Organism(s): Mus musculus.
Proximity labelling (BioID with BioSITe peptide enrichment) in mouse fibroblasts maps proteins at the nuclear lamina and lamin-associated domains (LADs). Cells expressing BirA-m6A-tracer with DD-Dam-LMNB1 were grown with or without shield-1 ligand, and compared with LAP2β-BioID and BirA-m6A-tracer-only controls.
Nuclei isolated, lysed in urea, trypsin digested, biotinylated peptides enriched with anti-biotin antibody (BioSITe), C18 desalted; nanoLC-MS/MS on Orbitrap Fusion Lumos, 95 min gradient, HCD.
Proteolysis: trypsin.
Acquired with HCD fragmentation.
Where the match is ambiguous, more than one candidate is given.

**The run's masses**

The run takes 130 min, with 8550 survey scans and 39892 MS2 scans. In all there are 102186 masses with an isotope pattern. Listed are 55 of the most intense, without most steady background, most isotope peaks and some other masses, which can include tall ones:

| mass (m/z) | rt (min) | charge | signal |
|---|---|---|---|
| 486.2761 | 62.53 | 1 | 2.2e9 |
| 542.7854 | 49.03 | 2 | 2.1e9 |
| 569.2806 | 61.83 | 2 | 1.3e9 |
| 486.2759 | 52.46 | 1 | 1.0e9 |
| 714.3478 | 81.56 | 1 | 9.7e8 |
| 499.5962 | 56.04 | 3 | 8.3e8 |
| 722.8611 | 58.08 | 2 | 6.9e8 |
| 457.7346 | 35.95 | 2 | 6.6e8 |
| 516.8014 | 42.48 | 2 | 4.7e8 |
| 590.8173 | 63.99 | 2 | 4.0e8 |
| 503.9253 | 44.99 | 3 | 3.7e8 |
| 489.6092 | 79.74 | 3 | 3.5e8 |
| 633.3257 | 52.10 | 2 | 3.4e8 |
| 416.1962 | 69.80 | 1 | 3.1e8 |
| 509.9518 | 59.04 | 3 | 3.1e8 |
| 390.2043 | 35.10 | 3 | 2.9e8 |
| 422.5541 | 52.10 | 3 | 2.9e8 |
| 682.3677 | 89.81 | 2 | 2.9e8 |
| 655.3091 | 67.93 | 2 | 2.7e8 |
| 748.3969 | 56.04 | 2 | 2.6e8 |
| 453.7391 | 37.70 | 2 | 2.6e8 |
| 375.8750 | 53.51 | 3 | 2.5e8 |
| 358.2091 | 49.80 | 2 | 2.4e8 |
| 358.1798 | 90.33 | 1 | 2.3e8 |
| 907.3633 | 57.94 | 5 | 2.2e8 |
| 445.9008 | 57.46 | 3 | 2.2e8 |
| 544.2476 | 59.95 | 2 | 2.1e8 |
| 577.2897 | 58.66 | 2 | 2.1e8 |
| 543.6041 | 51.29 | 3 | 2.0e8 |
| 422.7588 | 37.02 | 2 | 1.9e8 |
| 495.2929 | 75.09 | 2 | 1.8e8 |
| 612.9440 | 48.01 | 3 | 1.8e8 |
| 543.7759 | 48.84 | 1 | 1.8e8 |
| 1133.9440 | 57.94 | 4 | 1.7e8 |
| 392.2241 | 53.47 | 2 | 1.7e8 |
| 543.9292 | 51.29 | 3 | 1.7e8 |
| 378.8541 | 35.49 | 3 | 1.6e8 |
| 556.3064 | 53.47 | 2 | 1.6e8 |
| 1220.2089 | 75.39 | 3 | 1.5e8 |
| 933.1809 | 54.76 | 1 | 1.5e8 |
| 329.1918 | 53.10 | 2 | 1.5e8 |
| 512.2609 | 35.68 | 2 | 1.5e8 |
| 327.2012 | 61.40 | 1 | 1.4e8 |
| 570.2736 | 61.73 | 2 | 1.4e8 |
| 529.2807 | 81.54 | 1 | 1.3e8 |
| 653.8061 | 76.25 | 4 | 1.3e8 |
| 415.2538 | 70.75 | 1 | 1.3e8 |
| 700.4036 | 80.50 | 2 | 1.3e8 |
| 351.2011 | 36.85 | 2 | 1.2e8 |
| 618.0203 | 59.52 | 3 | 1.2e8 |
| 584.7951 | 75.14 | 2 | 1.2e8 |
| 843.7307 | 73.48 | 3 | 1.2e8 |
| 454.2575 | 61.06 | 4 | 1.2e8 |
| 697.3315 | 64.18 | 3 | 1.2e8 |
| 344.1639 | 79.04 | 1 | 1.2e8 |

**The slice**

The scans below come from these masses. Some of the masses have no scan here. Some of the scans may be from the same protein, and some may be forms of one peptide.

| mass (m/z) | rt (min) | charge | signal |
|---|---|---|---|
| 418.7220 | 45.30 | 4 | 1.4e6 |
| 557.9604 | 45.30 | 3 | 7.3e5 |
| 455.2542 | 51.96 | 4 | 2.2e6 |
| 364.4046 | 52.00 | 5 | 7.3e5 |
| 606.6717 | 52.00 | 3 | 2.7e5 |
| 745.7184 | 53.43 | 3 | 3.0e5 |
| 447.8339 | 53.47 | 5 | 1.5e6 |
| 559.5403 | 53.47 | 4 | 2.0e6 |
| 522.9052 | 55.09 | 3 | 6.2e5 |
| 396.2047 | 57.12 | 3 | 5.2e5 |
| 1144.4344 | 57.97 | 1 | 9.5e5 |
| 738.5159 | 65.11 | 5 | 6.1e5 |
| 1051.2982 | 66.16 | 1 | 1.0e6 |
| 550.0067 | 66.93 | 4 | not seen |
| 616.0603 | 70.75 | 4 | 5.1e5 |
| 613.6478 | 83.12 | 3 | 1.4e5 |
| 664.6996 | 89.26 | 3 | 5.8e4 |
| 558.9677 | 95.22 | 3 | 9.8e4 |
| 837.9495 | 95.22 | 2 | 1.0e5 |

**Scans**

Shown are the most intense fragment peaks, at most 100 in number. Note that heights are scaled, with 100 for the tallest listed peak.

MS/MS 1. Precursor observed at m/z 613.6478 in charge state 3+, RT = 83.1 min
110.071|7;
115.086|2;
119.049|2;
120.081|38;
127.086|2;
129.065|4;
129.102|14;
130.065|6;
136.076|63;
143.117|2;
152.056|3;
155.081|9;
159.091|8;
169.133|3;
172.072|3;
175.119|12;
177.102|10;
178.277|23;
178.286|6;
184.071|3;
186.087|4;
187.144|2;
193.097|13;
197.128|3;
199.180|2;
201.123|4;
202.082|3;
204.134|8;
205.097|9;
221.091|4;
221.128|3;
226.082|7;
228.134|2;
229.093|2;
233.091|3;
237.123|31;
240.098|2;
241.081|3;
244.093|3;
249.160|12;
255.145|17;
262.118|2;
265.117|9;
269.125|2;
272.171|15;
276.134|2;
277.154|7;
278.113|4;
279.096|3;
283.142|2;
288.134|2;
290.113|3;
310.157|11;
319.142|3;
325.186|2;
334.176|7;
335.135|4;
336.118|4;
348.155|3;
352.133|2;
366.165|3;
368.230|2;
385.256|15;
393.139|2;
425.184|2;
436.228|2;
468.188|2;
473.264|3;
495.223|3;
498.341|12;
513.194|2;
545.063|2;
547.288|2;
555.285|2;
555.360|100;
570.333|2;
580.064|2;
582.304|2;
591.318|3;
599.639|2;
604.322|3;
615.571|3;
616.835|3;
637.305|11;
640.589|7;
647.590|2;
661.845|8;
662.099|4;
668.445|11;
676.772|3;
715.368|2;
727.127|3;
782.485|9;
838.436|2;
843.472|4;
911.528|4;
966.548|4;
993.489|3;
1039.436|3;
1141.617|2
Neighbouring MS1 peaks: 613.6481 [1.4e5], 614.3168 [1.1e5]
Marked peaks: 175.12 y1; 272.17 y2; 385.26 y3; 498.34 y4; 555.36 y5; 668.45 y6; 782.49 y7; 911.53 y8; 1141.62 y10; 265.12 b2; 366.17 b3; 255.15 y2-NH3; 368.23 y3-NH3; 348.16 b3-H2O; 495.22 b4-H2O; 1039.44 b9-H2O; 237.12 a2; 186.09 QG internal; 226.08 EN-H2O internal; 228.13 NI internal; 244.09 EN internal; 276.13 FQ internal; 120.08 F immonium; 136.08 Y immonium
Leading candidate: TYTFQGTEENIGILPR, firm, 99%

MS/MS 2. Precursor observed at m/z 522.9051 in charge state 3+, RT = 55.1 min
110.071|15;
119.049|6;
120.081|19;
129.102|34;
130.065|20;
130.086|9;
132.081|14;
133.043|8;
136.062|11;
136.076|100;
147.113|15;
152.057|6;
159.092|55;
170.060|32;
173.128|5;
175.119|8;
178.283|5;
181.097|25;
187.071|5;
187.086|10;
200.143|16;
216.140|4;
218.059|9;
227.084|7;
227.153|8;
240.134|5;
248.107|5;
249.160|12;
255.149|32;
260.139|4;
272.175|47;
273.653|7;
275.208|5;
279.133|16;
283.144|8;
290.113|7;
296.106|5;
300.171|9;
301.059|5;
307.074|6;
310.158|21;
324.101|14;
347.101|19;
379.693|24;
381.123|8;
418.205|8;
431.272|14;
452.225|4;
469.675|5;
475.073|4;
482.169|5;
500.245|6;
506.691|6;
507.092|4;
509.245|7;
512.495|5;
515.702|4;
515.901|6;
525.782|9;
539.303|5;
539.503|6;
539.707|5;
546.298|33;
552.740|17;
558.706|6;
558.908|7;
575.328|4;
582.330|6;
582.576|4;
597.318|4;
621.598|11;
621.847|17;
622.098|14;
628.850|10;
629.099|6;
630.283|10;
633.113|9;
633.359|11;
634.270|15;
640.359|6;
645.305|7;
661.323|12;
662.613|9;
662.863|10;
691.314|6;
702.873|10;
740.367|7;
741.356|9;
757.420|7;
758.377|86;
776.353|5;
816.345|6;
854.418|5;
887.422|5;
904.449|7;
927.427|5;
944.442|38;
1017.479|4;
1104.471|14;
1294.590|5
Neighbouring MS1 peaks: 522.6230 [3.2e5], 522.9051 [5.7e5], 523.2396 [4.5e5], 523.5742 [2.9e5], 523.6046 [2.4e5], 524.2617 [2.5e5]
Marked peaks: 147.11 y1; 431.27 y3; 216.14 y3^2+; 546.30 y4; 273.65 y4^2+; 661.32 y5; 758.38 y6; 379.69 y6^2+; 887.42 y7; 944.44 y8; 1104.47 y9; 552.74 y9^2+; 634.27 y10^2+; 300.17 b2; 129.10 y1-H2O; 130.09 y1-NH3; 740.37 y6-H2O; 741.36 y6-NH3; 272.18 a2; 187.07 GE internal; 218.06 C(cam)G internal; 296.11 YC(cam)-CO internal; 324.10 YC(cam) internal; 347.10 C(cam)GE internal; 381.12 YC(cam)G internal; 133.04 C(cam) immonium; 136.08 Y immonium; 159.09 W immonium
Leading candidate: WLYC(cam)GEPDDRQK, firm, 99%

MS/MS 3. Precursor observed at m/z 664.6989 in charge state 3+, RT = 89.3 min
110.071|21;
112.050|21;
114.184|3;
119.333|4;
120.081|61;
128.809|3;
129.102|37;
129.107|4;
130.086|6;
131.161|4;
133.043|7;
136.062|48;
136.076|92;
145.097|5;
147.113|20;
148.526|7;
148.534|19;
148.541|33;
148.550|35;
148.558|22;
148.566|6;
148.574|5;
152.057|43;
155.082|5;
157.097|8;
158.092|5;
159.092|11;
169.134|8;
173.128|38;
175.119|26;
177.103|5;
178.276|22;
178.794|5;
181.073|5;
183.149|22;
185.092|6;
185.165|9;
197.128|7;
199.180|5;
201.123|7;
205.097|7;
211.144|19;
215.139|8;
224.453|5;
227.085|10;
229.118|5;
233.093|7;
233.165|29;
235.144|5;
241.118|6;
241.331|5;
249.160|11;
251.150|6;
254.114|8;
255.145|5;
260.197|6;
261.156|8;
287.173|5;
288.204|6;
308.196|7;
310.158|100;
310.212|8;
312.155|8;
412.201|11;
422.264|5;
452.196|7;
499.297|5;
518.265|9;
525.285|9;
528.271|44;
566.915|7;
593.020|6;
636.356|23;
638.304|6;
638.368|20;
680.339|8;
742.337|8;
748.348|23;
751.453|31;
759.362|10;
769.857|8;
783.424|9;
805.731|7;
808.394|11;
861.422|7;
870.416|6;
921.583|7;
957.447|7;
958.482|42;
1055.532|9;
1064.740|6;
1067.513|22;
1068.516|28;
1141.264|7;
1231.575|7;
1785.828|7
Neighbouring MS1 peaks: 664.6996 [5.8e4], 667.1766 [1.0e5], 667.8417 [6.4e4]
Marked peaks: 147.11 y1; 261.16 y2; 748.35 y6; 861.42 y7; 958.48 y8; 1055.53 y9; 528.27 y9^2+; 412.20 b2; 525.29 b3; 638.37 b4; 751.45 b5; 129.10 y1-H2O; 130.09 y1-NH3
Leading candidate: K(bio)GLILVSPPITEEQNK, good, 90%

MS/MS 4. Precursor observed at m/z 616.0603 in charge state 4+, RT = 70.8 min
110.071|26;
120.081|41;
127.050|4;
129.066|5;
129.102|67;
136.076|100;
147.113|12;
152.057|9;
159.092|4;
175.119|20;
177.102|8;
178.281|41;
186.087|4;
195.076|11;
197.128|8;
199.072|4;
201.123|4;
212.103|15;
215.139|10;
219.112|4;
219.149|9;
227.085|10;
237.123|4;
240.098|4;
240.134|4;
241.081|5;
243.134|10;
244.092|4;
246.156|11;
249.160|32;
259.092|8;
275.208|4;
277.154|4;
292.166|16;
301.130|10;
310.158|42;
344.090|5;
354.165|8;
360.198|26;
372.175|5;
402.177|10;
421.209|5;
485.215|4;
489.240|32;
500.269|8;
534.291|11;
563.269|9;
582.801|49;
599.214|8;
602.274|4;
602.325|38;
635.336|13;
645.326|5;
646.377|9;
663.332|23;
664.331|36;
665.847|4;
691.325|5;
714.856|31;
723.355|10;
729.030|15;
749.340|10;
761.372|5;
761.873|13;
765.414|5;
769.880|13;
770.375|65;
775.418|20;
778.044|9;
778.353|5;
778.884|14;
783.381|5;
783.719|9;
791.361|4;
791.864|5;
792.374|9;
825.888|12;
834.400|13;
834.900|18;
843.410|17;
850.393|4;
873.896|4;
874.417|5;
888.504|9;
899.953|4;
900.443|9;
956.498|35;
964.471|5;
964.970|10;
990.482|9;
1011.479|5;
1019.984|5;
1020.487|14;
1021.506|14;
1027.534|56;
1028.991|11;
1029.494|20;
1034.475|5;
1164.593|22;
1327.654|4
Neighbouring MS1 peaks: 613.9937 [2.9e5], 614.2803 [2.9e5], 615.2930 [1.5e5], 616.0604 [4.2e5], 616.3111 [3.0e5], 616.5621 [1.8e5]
Marked peaks: 175.12 y1; 246.16 y2; 360.20 y3; 489.24 y4; 602.33 y5; 956.50 y6; 1027.53 y7; 1164.59 y8; 582.80 y8^2+; 1327.65 y9; 664.33 y9^2+; 714.86 y10^2+; 778.88 y11^2+; 843.41 y12^2+; 899.95 y13^2+; 964.47 y14^2+; 1028.99 y15^2+; 729.03 y16^3+; 783.38 y17^3+; 277.15 b2; 534.29 b4; 663.33 b5; 769.88 y11-H2O^2+; 770.38 y11-NH3^2+; 834.40 y12-H2O^2+; 834.90 y12-NH3^2+; 1019.98 y15-H2O^2+; 645.33 b5-H2O; 249.16 a2; 635.34 a5; 186.09 NA internal; 215.14 EL-CO internal; 241.08 EE-H2O internal; 243.13 EL internal; 244.09 EN internal; 259.09 EE internal; 292.17 YK internal; 301.13 YH internal; 354.17 EEL-H2O internal; 372.18 EEL internal; 402.18 TYH internal; 421.21 YKE internal; 500.27 KEEL internal; 110.07 H immonium; 136.08 Y immonium; 783.72 y17^3+ M+1; 964.97 y14^2+ M+1; 1029.49 y15^2+ M+1
Leading candidate: LYKEELEQTYHAK(bio)LENAR, good, 90%

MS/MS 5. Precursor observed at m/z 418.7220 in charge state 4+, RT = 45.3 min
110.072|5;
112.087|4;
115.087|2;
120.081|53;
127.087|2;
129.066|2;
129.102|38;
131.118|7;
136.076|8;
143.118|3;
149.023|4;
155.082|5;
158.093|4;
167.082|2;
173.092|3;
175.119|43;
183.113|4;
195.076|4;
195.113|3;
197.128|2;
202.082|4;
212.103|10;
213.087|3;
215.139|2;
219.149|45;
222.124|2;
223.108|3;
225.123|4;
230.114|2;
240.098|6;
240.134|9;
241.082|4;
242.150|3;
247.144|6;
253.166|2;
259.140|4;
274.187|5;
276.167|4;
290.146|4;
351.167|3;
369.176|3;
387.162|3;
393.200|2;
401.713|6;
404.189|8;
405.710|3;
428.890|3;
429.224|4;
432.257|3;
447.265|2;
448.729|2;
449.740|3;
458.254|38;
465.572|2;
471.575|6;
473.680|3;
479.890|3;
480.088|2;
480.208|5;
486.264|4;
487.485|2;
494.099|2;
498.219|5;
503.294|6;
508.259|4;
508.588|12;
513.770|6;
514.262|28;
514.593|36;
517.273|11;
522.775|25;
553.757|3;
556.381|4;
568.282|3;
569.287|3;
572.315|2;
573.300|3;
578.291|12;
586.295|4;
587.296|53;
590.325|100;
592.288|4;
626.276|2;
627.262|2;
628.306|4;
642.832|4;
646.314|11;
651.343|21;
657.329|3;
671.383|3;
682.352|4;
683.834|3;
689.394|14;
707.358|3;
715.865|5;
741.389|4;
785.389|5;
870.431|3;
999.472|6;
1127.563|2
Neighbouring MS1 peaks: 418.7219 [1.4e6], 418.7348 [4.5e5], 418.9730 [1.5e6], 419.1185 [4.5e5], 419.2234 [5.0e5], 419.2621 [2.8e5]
Marked peaks: 175.12 y1; 290.15 y2; 404.19 y3; 517.27 y4; 259.14 y4^2+; 646.31 y5; 401.71 y6^2+; 458.25 y7^2+; 522.78 y8^2+; 587.30 y9^2+; 651.34 y10^2+; 715.87 y11^2+; 242.15 b2; 158.09 y1-NH3; 387.16 y3-NH3; 628.31 y5-H2O; 785.39 y6-NH3; 393.20 y6-NH3^2+; 449.74 y7-NH3^2+; 513.77 y8-H2O^2+; 514.26 y8-NH3^2+; 578.29 y9-H2O^2+; 642.83 y10-NH3^2+; 707.36 y11-NH3^2+; 225.12 b2-NH3; 112.09 R-NH3 immonium
Leading candidate: LQEKEELRELNDR, firm, 99%

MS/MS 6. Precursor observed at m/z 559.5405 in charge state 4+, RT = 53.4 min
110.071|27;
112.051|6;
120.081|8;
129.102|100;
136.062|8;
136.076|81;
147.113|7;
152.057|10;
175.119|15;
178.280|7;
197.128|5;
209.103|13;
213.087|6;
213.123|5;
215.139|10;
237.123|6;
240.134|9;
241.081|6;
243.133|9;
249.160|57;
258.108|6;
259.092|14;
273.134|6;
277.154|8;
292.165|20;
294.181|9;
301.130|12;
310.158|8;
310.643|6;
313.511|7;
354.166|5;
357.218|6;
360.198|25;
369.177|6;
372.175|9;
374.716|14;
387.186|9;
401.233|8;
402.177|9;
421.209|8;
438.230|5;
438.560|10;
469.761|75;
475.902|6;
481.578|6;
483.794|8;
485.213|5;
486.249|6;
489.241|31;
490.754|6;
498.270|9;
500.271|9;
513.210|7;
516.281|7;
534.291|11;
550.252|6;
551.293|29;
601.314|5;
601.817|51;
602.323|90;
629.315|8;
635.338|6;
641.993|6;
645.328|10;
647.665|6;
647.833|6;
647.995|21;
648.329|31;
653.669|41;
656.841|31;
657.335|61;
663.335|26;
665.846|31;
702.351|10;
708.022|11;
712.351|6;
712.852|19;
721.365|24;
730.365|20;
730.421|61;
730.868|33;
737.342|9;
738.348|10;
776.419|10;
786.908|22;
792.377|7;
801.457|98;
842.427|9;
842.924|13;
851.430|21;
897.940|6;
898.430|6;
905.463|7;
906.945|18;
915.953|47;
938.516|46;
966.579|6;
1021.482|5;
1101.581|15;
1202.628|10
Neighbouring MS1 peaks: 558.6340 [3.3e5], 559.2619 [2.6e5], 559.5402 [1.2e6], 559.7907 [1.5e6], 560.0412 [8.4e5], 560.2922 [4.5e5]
Relative to scan 4, the neutral mass is about 226.08 Da lighter. The peaks in common include that scan's b2, b4, b5, y1, y3, y4 and y5. Moved by the same mass, divided by the ion's charge: that scan's y6 to 730.42, y7 to 801.46, y8 to 938.52, y8^2+ to 469.76, y9 to 1101.58.
Marked peaks: 175.12 y1; 360.20 y3; 489.24 y4; 602.32 y5; 730.42 y6; 801.46 y7; 401.23 y7^2+; 938.52 y8; 469.76 y8^2+; 313.51 y8^3+; 1101.58 y9; 551.29 y9^2+; 1202.63 y10; 601.82 y10^2+; 665.85 y11^2+; 730.37 y12^2+; 786.91 y13^2+; 851.43 y14^2+; 915.95 y15^2+; 653.67 y16^3+; 708.02 y17^3+; 277.15 b2; 534.29 b4; 663.34 b5; 776.42 b6; 905.46 b7; 656.84 y11-H2O^2+; 657.34 y11-NH3^2+; 721.37 y12-H2O^2+; 842.43 y14-H2O^2+; 842.92 y14-NH3^2+; 906.95 y15-H2O^2+; 516.28 b4-H2O; 645.33 b5-H2O; 249.16 a2; 635.34 a5; 209.10 HA internal; 215.14 EL-CO internal; 241.08 EE-H2O internal; 243.13 EL internal; 258.11 EQ internal; 259.09 EE internal; 273.13 YH-CO internal; 292.17 YK internal; 301.13 YH internal; 354.17 EEL-H2O internal; 369.18 KEE-H2O internal; 372.18 EEL internal; 387.19 KEE internal; 402.18 TYH internal; 421.21 YKE internal; 500.27 KEEL internal; 550.25 YKEE internal; 110.07 H immonium; 136.08 Y immonium; 730.87 y12^2+ M+1
Leading candidate: LYKEELEQTYHAKLENAR, firm, 99%

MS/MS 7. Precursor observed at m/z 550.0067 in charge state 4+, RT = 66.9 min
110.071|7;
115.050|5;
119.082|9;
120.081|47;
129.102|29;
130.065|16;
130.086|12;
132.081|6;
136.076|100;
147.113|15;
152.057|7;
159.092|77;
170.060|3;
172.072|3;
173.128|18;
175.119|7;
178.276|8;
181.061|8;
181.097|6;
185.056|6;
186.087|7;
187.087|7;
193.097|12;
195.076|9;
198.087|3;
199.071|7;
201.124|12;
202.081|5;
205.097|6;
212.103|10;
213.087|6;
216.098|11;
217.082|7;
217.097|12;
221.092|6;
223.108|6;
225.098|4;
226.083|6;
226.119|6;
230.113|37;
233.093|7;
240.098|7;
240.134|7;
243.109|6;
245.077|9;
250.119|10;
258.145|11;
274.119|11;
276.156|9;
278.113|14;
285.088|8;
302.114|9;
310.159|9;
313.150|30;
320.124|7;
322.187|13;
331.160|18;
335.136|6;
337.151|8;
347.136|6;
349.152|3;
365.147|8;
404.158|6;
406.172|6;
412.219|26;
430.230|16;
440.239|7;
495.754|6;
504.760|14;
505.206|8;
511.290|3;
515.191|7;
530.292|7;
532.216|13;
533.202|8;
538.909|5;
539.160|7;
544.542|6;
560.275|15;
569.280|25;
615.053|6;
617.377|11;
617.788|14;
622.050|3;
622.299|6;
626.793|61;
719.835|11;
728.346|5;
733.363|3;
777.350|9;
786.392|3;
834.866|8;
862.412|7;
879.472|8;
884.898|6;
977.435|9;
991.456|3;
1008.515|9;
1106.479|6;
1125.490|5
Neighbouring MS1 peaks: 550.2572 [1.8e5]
Marked peaks: 147.11 y1; 276.16 y2; 617.38 y5; 879.47 y7; 440.24 y7^2+; 1008.52 y8; 504.76 y8^2+; 569.28 y9^2+; 626.79 y10^2+; 719.84 y11^2+; 777.35 y12^2+; 834.87 y13^2+; 230.11 b2; 331.16 b3; 430.23 b4; 129.10 y1-H2O; 130.09 y1-NH3; 258.15 y2-H2O; 495.75 y8-H2O^2+; 560.28 y9-H2O^2+; 617.79 y10-H2O^2+; 212.10 b2-H2O; 213.09 b2-NH3; 313.15 b3-H2O; 412.22 b4-H2O; 511.29 b5-H2O; 173.13 TV-CO internal; 201.12 TV internal; 217.08 DE-CO internal; 245.08 DE internal; 274.12 DW-CO internal; 302.11 DW internal; 120.08 F immonium; 159.09 W immonium
Leading candidate: TQTVVDDWDEEFDRGKEK, firm, 99%

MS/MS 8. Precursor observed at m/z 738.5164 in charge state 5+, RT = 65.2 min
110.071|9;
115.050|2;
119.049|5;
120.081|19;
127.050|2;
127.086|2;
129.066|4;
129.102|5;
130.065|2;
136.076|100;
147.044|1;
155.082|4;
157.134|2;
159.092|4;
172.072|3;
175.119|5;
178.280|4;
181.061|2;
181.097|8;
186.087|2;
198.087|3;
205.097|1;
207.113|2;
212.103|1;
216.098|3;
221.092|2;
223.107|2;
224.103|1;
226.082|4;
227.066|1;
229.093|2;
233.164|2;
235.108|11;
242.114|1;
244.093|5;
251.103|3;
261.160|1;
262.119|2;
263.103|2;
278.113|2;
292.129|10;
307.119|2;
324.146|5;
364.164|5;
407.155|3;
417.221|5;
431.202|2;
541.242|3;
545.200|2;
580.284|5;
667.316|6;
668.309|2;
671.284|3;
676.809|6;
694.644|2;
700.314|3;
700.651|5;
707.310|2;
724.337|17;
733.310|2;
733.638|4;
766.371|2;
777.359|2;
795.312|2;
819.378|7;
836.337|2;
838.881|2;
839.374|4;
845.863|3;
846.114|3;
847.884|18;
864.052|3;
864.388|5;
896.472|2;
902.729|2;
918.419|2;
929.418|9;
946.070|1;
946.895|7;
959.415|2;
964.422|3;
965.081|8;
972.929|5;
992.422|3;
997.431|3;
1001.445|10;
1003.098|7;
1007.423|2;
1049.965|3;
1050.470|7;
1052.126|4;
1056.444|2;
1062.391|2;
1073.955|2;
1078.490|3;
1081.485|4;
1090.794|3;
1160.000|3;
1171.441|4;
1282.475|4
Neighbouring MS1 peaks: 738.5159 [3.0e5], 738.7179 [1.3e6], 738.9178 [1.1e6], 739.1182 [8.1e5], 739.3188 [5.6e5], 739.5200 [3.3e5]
Marked peaks: 175.12 y1; 417.22 y4; 580.28 y5; 667.32 y6; 724.34 y7; 431.20 y8^2+; 918.42 y9; 1081.49 y10; 541.24 y10^2+; 676.81 y12^2+; 819.38 y15^2+; 847.88 y16^2+; 929.42 y17^2+; 972.93 y18^2+; 1001.45 y19^2+; 1049.97 y20^2+; 700.31 y20^3+; 1078.49 y21^2+; 1160.00 y22^2+; 864.05 y24^3+; 946.07 y26^3+; 965.08 y27^3+; 1003.10 y28^3+; 1052.13 y29^3+; 129.07 b2; 292.13 b3; 707.31 y7-NH3; 838.88 y16-H2O^2+; 839.37 y16-NH3^2+; 964.42 y18-NH3^2+; 115.05 GG internal; 127.09 GP-CO internal; 155.08 GP internal; 172.07 NG internal; 186.09 GQ internal; 207.11 AY-CO internal; 212.10 GPG internal; 216.10 QD-CO internal; 221.09 YG internal; 223.11 SY-CO internal; 224.10 PGS-H2O internal; 235.11 AY internal; 242.11 PGS internal; 244.09 QD internal; 251.10 SY internal; 262.12 FN internal; 263.10 DF internal; 278.11 YGG internal; 407.16 YQD internal; 110.07 H immonium; 120.08 F immonium; 136.08 Y immonium; 700.65 y20^3+ M+1; 864.39 y24^3+ M+1; 1050.47 y20^2+ M+1
Leading candidate: GAYQDFNGMDRDYGPGSYGGLDRDYGHGSYGGQR, firm, 99%

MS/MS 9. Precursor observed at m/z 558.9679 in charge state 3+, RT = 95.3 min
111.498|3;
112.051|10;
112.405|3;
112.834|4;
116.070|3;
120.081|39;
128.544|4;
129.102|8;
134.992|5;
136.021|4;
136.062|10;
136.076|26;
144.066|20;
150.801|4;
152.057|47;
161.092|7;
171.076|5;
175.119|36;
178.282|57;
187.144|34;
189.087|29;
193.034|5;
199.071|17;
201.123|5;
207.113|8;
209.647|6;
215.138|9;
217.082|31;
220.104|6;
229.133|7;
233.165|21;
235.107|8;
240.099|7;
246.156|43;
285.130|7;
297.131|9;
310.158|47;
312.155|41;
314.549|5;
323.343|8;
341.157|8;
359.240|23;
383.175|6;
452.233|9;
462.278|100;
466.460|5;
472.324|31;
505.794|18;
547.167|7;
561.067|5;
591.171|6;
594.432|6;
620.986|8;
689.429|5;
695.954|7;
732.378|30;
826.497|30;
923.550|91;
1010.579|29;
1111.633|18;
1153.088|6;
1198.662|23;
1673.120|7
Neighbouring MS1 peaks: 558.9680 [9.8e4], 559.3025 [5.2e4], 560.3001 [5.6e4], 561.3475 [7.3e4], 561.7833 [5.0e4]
Marked peaks: 175.12 y1; 246.16 y2; 359.24 y3; 472.32 y4; 826.50 y5; 923.55 y6; 462.28 y6^2+; 1010.58 y7; 505.79 y7^2+; 1111.63 y8; 1198.66 y9; 217.08 b2; 229.13 y2-NH3; 199.07 b2-H2O; 312.16 b3-H2O; 189.09 a2; 187.14 TI-CO internal; 207.11 FS-CO internal; 215.14 TI internal; 235.11 FS internal; 452.23 PK(bio) internal; 120.08 F immonium
Leading candidate: DTIFSTSPK(bio)LLAR, good, 90%

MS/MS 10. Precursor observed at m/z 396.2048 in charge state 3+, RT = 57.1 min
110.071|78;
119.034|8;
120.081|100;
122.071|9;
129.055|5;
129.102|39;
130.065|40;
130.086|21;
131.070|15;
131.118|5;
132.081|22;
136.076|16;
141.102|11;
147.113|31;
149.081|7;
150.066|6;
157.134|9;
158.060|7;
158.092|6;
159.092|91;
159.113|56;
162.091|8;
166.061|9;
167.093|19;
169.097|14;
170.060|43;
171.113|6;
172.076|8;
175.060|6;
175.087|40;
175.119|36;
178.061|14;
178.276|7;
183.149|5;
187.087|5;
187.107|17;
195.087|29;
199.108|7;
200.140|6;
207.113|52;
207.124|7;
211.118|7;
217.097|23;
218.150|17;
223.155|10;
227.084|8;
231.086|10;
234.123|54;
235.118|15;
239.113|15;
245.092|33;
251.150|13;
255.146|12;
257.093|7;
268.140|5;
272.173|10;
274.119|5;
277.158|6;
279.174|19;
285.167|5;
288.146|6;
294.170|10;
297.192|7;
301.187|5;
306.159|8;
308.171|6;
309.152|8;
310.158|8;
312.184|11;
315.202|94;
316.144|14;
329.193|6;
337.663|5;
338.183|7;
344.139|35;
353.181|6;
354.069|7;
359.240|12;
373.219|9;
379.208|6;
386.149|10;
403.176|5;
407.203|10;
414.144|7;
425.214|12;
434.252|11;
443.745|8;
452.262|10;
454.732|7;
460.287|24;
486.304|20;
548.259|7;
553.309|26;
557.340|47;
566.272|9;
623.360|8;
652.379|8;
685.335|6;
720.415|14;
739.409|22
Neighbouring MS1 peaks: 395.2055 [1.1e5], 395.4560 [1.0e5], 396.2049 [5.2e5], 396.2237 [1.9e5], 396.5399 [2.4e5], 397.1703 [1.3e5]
Marked peaks: 147.11 y1; 218.15 y2; 315.20 y3; 452.26 y4; 553.31 y5; 277.16 y5^2+; 652.38 y6; 739.41 y7; 129.10 y1-H2O; 130.09 y1-NH3; 200.14 y2-H2O; 297.19 y3-H2O; 434.25 y4-H2O; 454.73 y8-NH3^2+; 245.09 b2-NH3; 234.12 a2; 338.18 VTH internal; 407.20 THPA internal; 425.21 SVTH internal; 110.07 H immonium; 120.08 F immonium; 159.09 W immonium
Leading candidate: NFWSVTHPAK, firm, 99%

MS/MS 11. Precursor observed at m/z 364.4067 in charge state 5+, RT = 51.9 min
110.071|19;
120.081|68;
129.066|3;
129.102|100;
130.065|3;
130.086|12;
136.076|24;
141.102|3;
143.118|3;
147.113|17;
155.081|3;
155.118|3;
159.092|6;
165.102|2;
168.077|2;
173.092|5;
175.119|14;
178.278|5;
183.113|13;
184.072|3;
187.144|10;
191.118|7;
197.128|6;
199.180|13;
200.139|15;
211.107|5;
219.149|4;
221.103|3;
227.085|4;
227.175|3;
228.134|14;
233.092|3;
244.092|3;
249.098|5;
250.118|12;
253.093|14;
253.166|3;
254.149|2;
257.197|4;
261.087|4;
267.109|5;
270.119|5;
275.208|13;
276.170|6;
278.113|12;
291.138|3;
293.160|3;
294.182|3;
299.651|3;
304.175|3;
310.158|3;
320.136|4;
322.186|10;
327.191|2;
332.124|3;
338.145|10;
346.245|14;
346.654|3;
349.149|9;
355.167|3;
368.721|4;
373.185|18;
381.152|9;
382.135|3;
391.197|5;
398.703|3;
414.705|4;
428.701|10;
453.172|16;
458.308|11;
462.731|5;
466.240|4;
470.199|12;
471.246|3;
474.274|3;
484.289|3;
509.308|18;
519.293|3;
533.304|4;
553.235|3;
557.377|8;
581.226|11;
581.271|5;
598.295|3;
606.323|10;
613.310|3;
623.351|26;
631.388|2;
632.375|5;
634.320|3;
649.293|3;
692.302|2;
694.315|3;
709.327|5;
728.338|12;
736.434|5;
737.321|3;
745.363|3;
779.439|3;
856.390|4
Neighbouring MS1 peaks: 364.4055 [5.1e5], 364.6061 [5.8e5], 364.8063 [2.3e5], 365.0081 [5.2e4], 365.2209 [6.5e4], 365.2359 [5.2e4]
Marked peaks: 147.11 y1; 275.21 y2; 346.25 y3; 509.31 y4; 623.35 y5; 736.43 y6; 368.72 y6^2+; 276.17 b2; 613.31 b5; 728.34 b6; 856.39 b7; 428.70 b7^2+; 129.10 y1-H2O; 130.09 y1-NH3; 257.20 y2-H2O; 606.32 y5-NH3; 165.10 b3-H2O^2+; 320.14 AEH-H2O internal; 338.15 AEH internal; 349.15 NYA internal; 381.15 HDQ internal; 382.14 EHD internal; 391.20 LNY internal; 453.17 AEHD internal; 466.24 KAEH internal; 110.07 H immonium; 120.08 F immonium; 136.08 Y immonium
Leading candidate: FKAEHDQLLLNYAKK, good, 90%

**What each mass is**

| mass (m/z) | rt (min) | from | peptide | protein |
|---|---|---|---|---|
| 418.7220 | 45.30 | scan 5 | LQEKEELRELNDR | Lmnb1 (or a close relative) |
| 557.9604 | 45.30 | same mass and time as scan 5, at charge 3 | LQEKEELRELNDR | Lmnb1 (or a close relative) |
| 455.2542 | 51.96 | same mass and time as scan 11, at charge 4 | FKAEHDQLLLNYAKK | Lmnb1 |
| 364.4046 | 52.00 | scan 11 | FKAEHDQLLLNYAKK | Lmnb1 |
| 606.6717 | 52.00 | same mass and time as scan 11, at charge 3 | FKAEHDQLLLNYAKK | Lmnb1 |
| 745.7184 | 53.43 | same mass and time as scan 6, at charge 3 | LYKEELEQTYHAKLENAR | Lmnb1 |
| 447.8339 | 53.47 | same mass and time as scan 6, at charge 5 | LYKEELEQTYHAKLENAR | Lmnb1 |
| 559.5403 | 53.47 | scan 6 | LYKEELEQTYHAKLENAR | Lmnb1 |
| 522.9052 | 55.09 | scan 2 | WLYC(cam)GEPDDRQK | Polr1e |
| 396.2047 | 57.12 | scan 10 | NFWSVTHPAK | Usp36 |
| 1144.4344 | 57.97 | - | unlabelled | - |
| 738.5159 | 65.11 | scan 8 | GAYQDFNGMDRDYGPGSYGGLDRDYGHGSYGGQR | Znf326 |
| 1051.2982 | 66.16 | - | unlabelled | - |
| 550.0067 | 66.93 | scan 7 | TQTVVDDWDEEFDRGKEK | Usp36 |
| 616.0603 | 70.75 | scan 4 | LYKEELEQTYHAK(bio)LENAR | Lmnb1 |
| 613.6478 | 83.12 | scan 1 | TYTFQGTEENIGILPR | Kif20b |
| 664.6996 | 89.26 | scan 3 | K(bio)GLILVSPPITEEQNK | Kif20b |
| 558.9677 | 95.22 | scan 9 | DTIFSTSPK(bio)LLAR | Usp36 |
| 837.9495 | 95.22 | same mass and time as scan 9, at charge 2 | DTIFSTSPK(bio)LLAR | Usp36 |

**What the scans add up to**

- Scans 1 and 3: 2 peptides of Kinesin-like protein KIF20B (Kif20b, Q80WE4). These scans cover residues 159-174 and 800-815 of its 1774 residues.
- Scans 4, 5, 6 and 11: 3 peptides of Lamin-B1 (Lmnb1, P14733). These scans cover residues 31-43, 111-125 and 260-277 of its 588 residues. 1 of the peptides could also come from a close relative.
- Scans 7, 9 and 10: 3 peptides of Ubiquitin carboxyl-terminal hydrolase 36 (Usp36, B1AQJ2). These scans cover residues 572-584, 1040-1057 and 1081-1090 of its 1098 residues.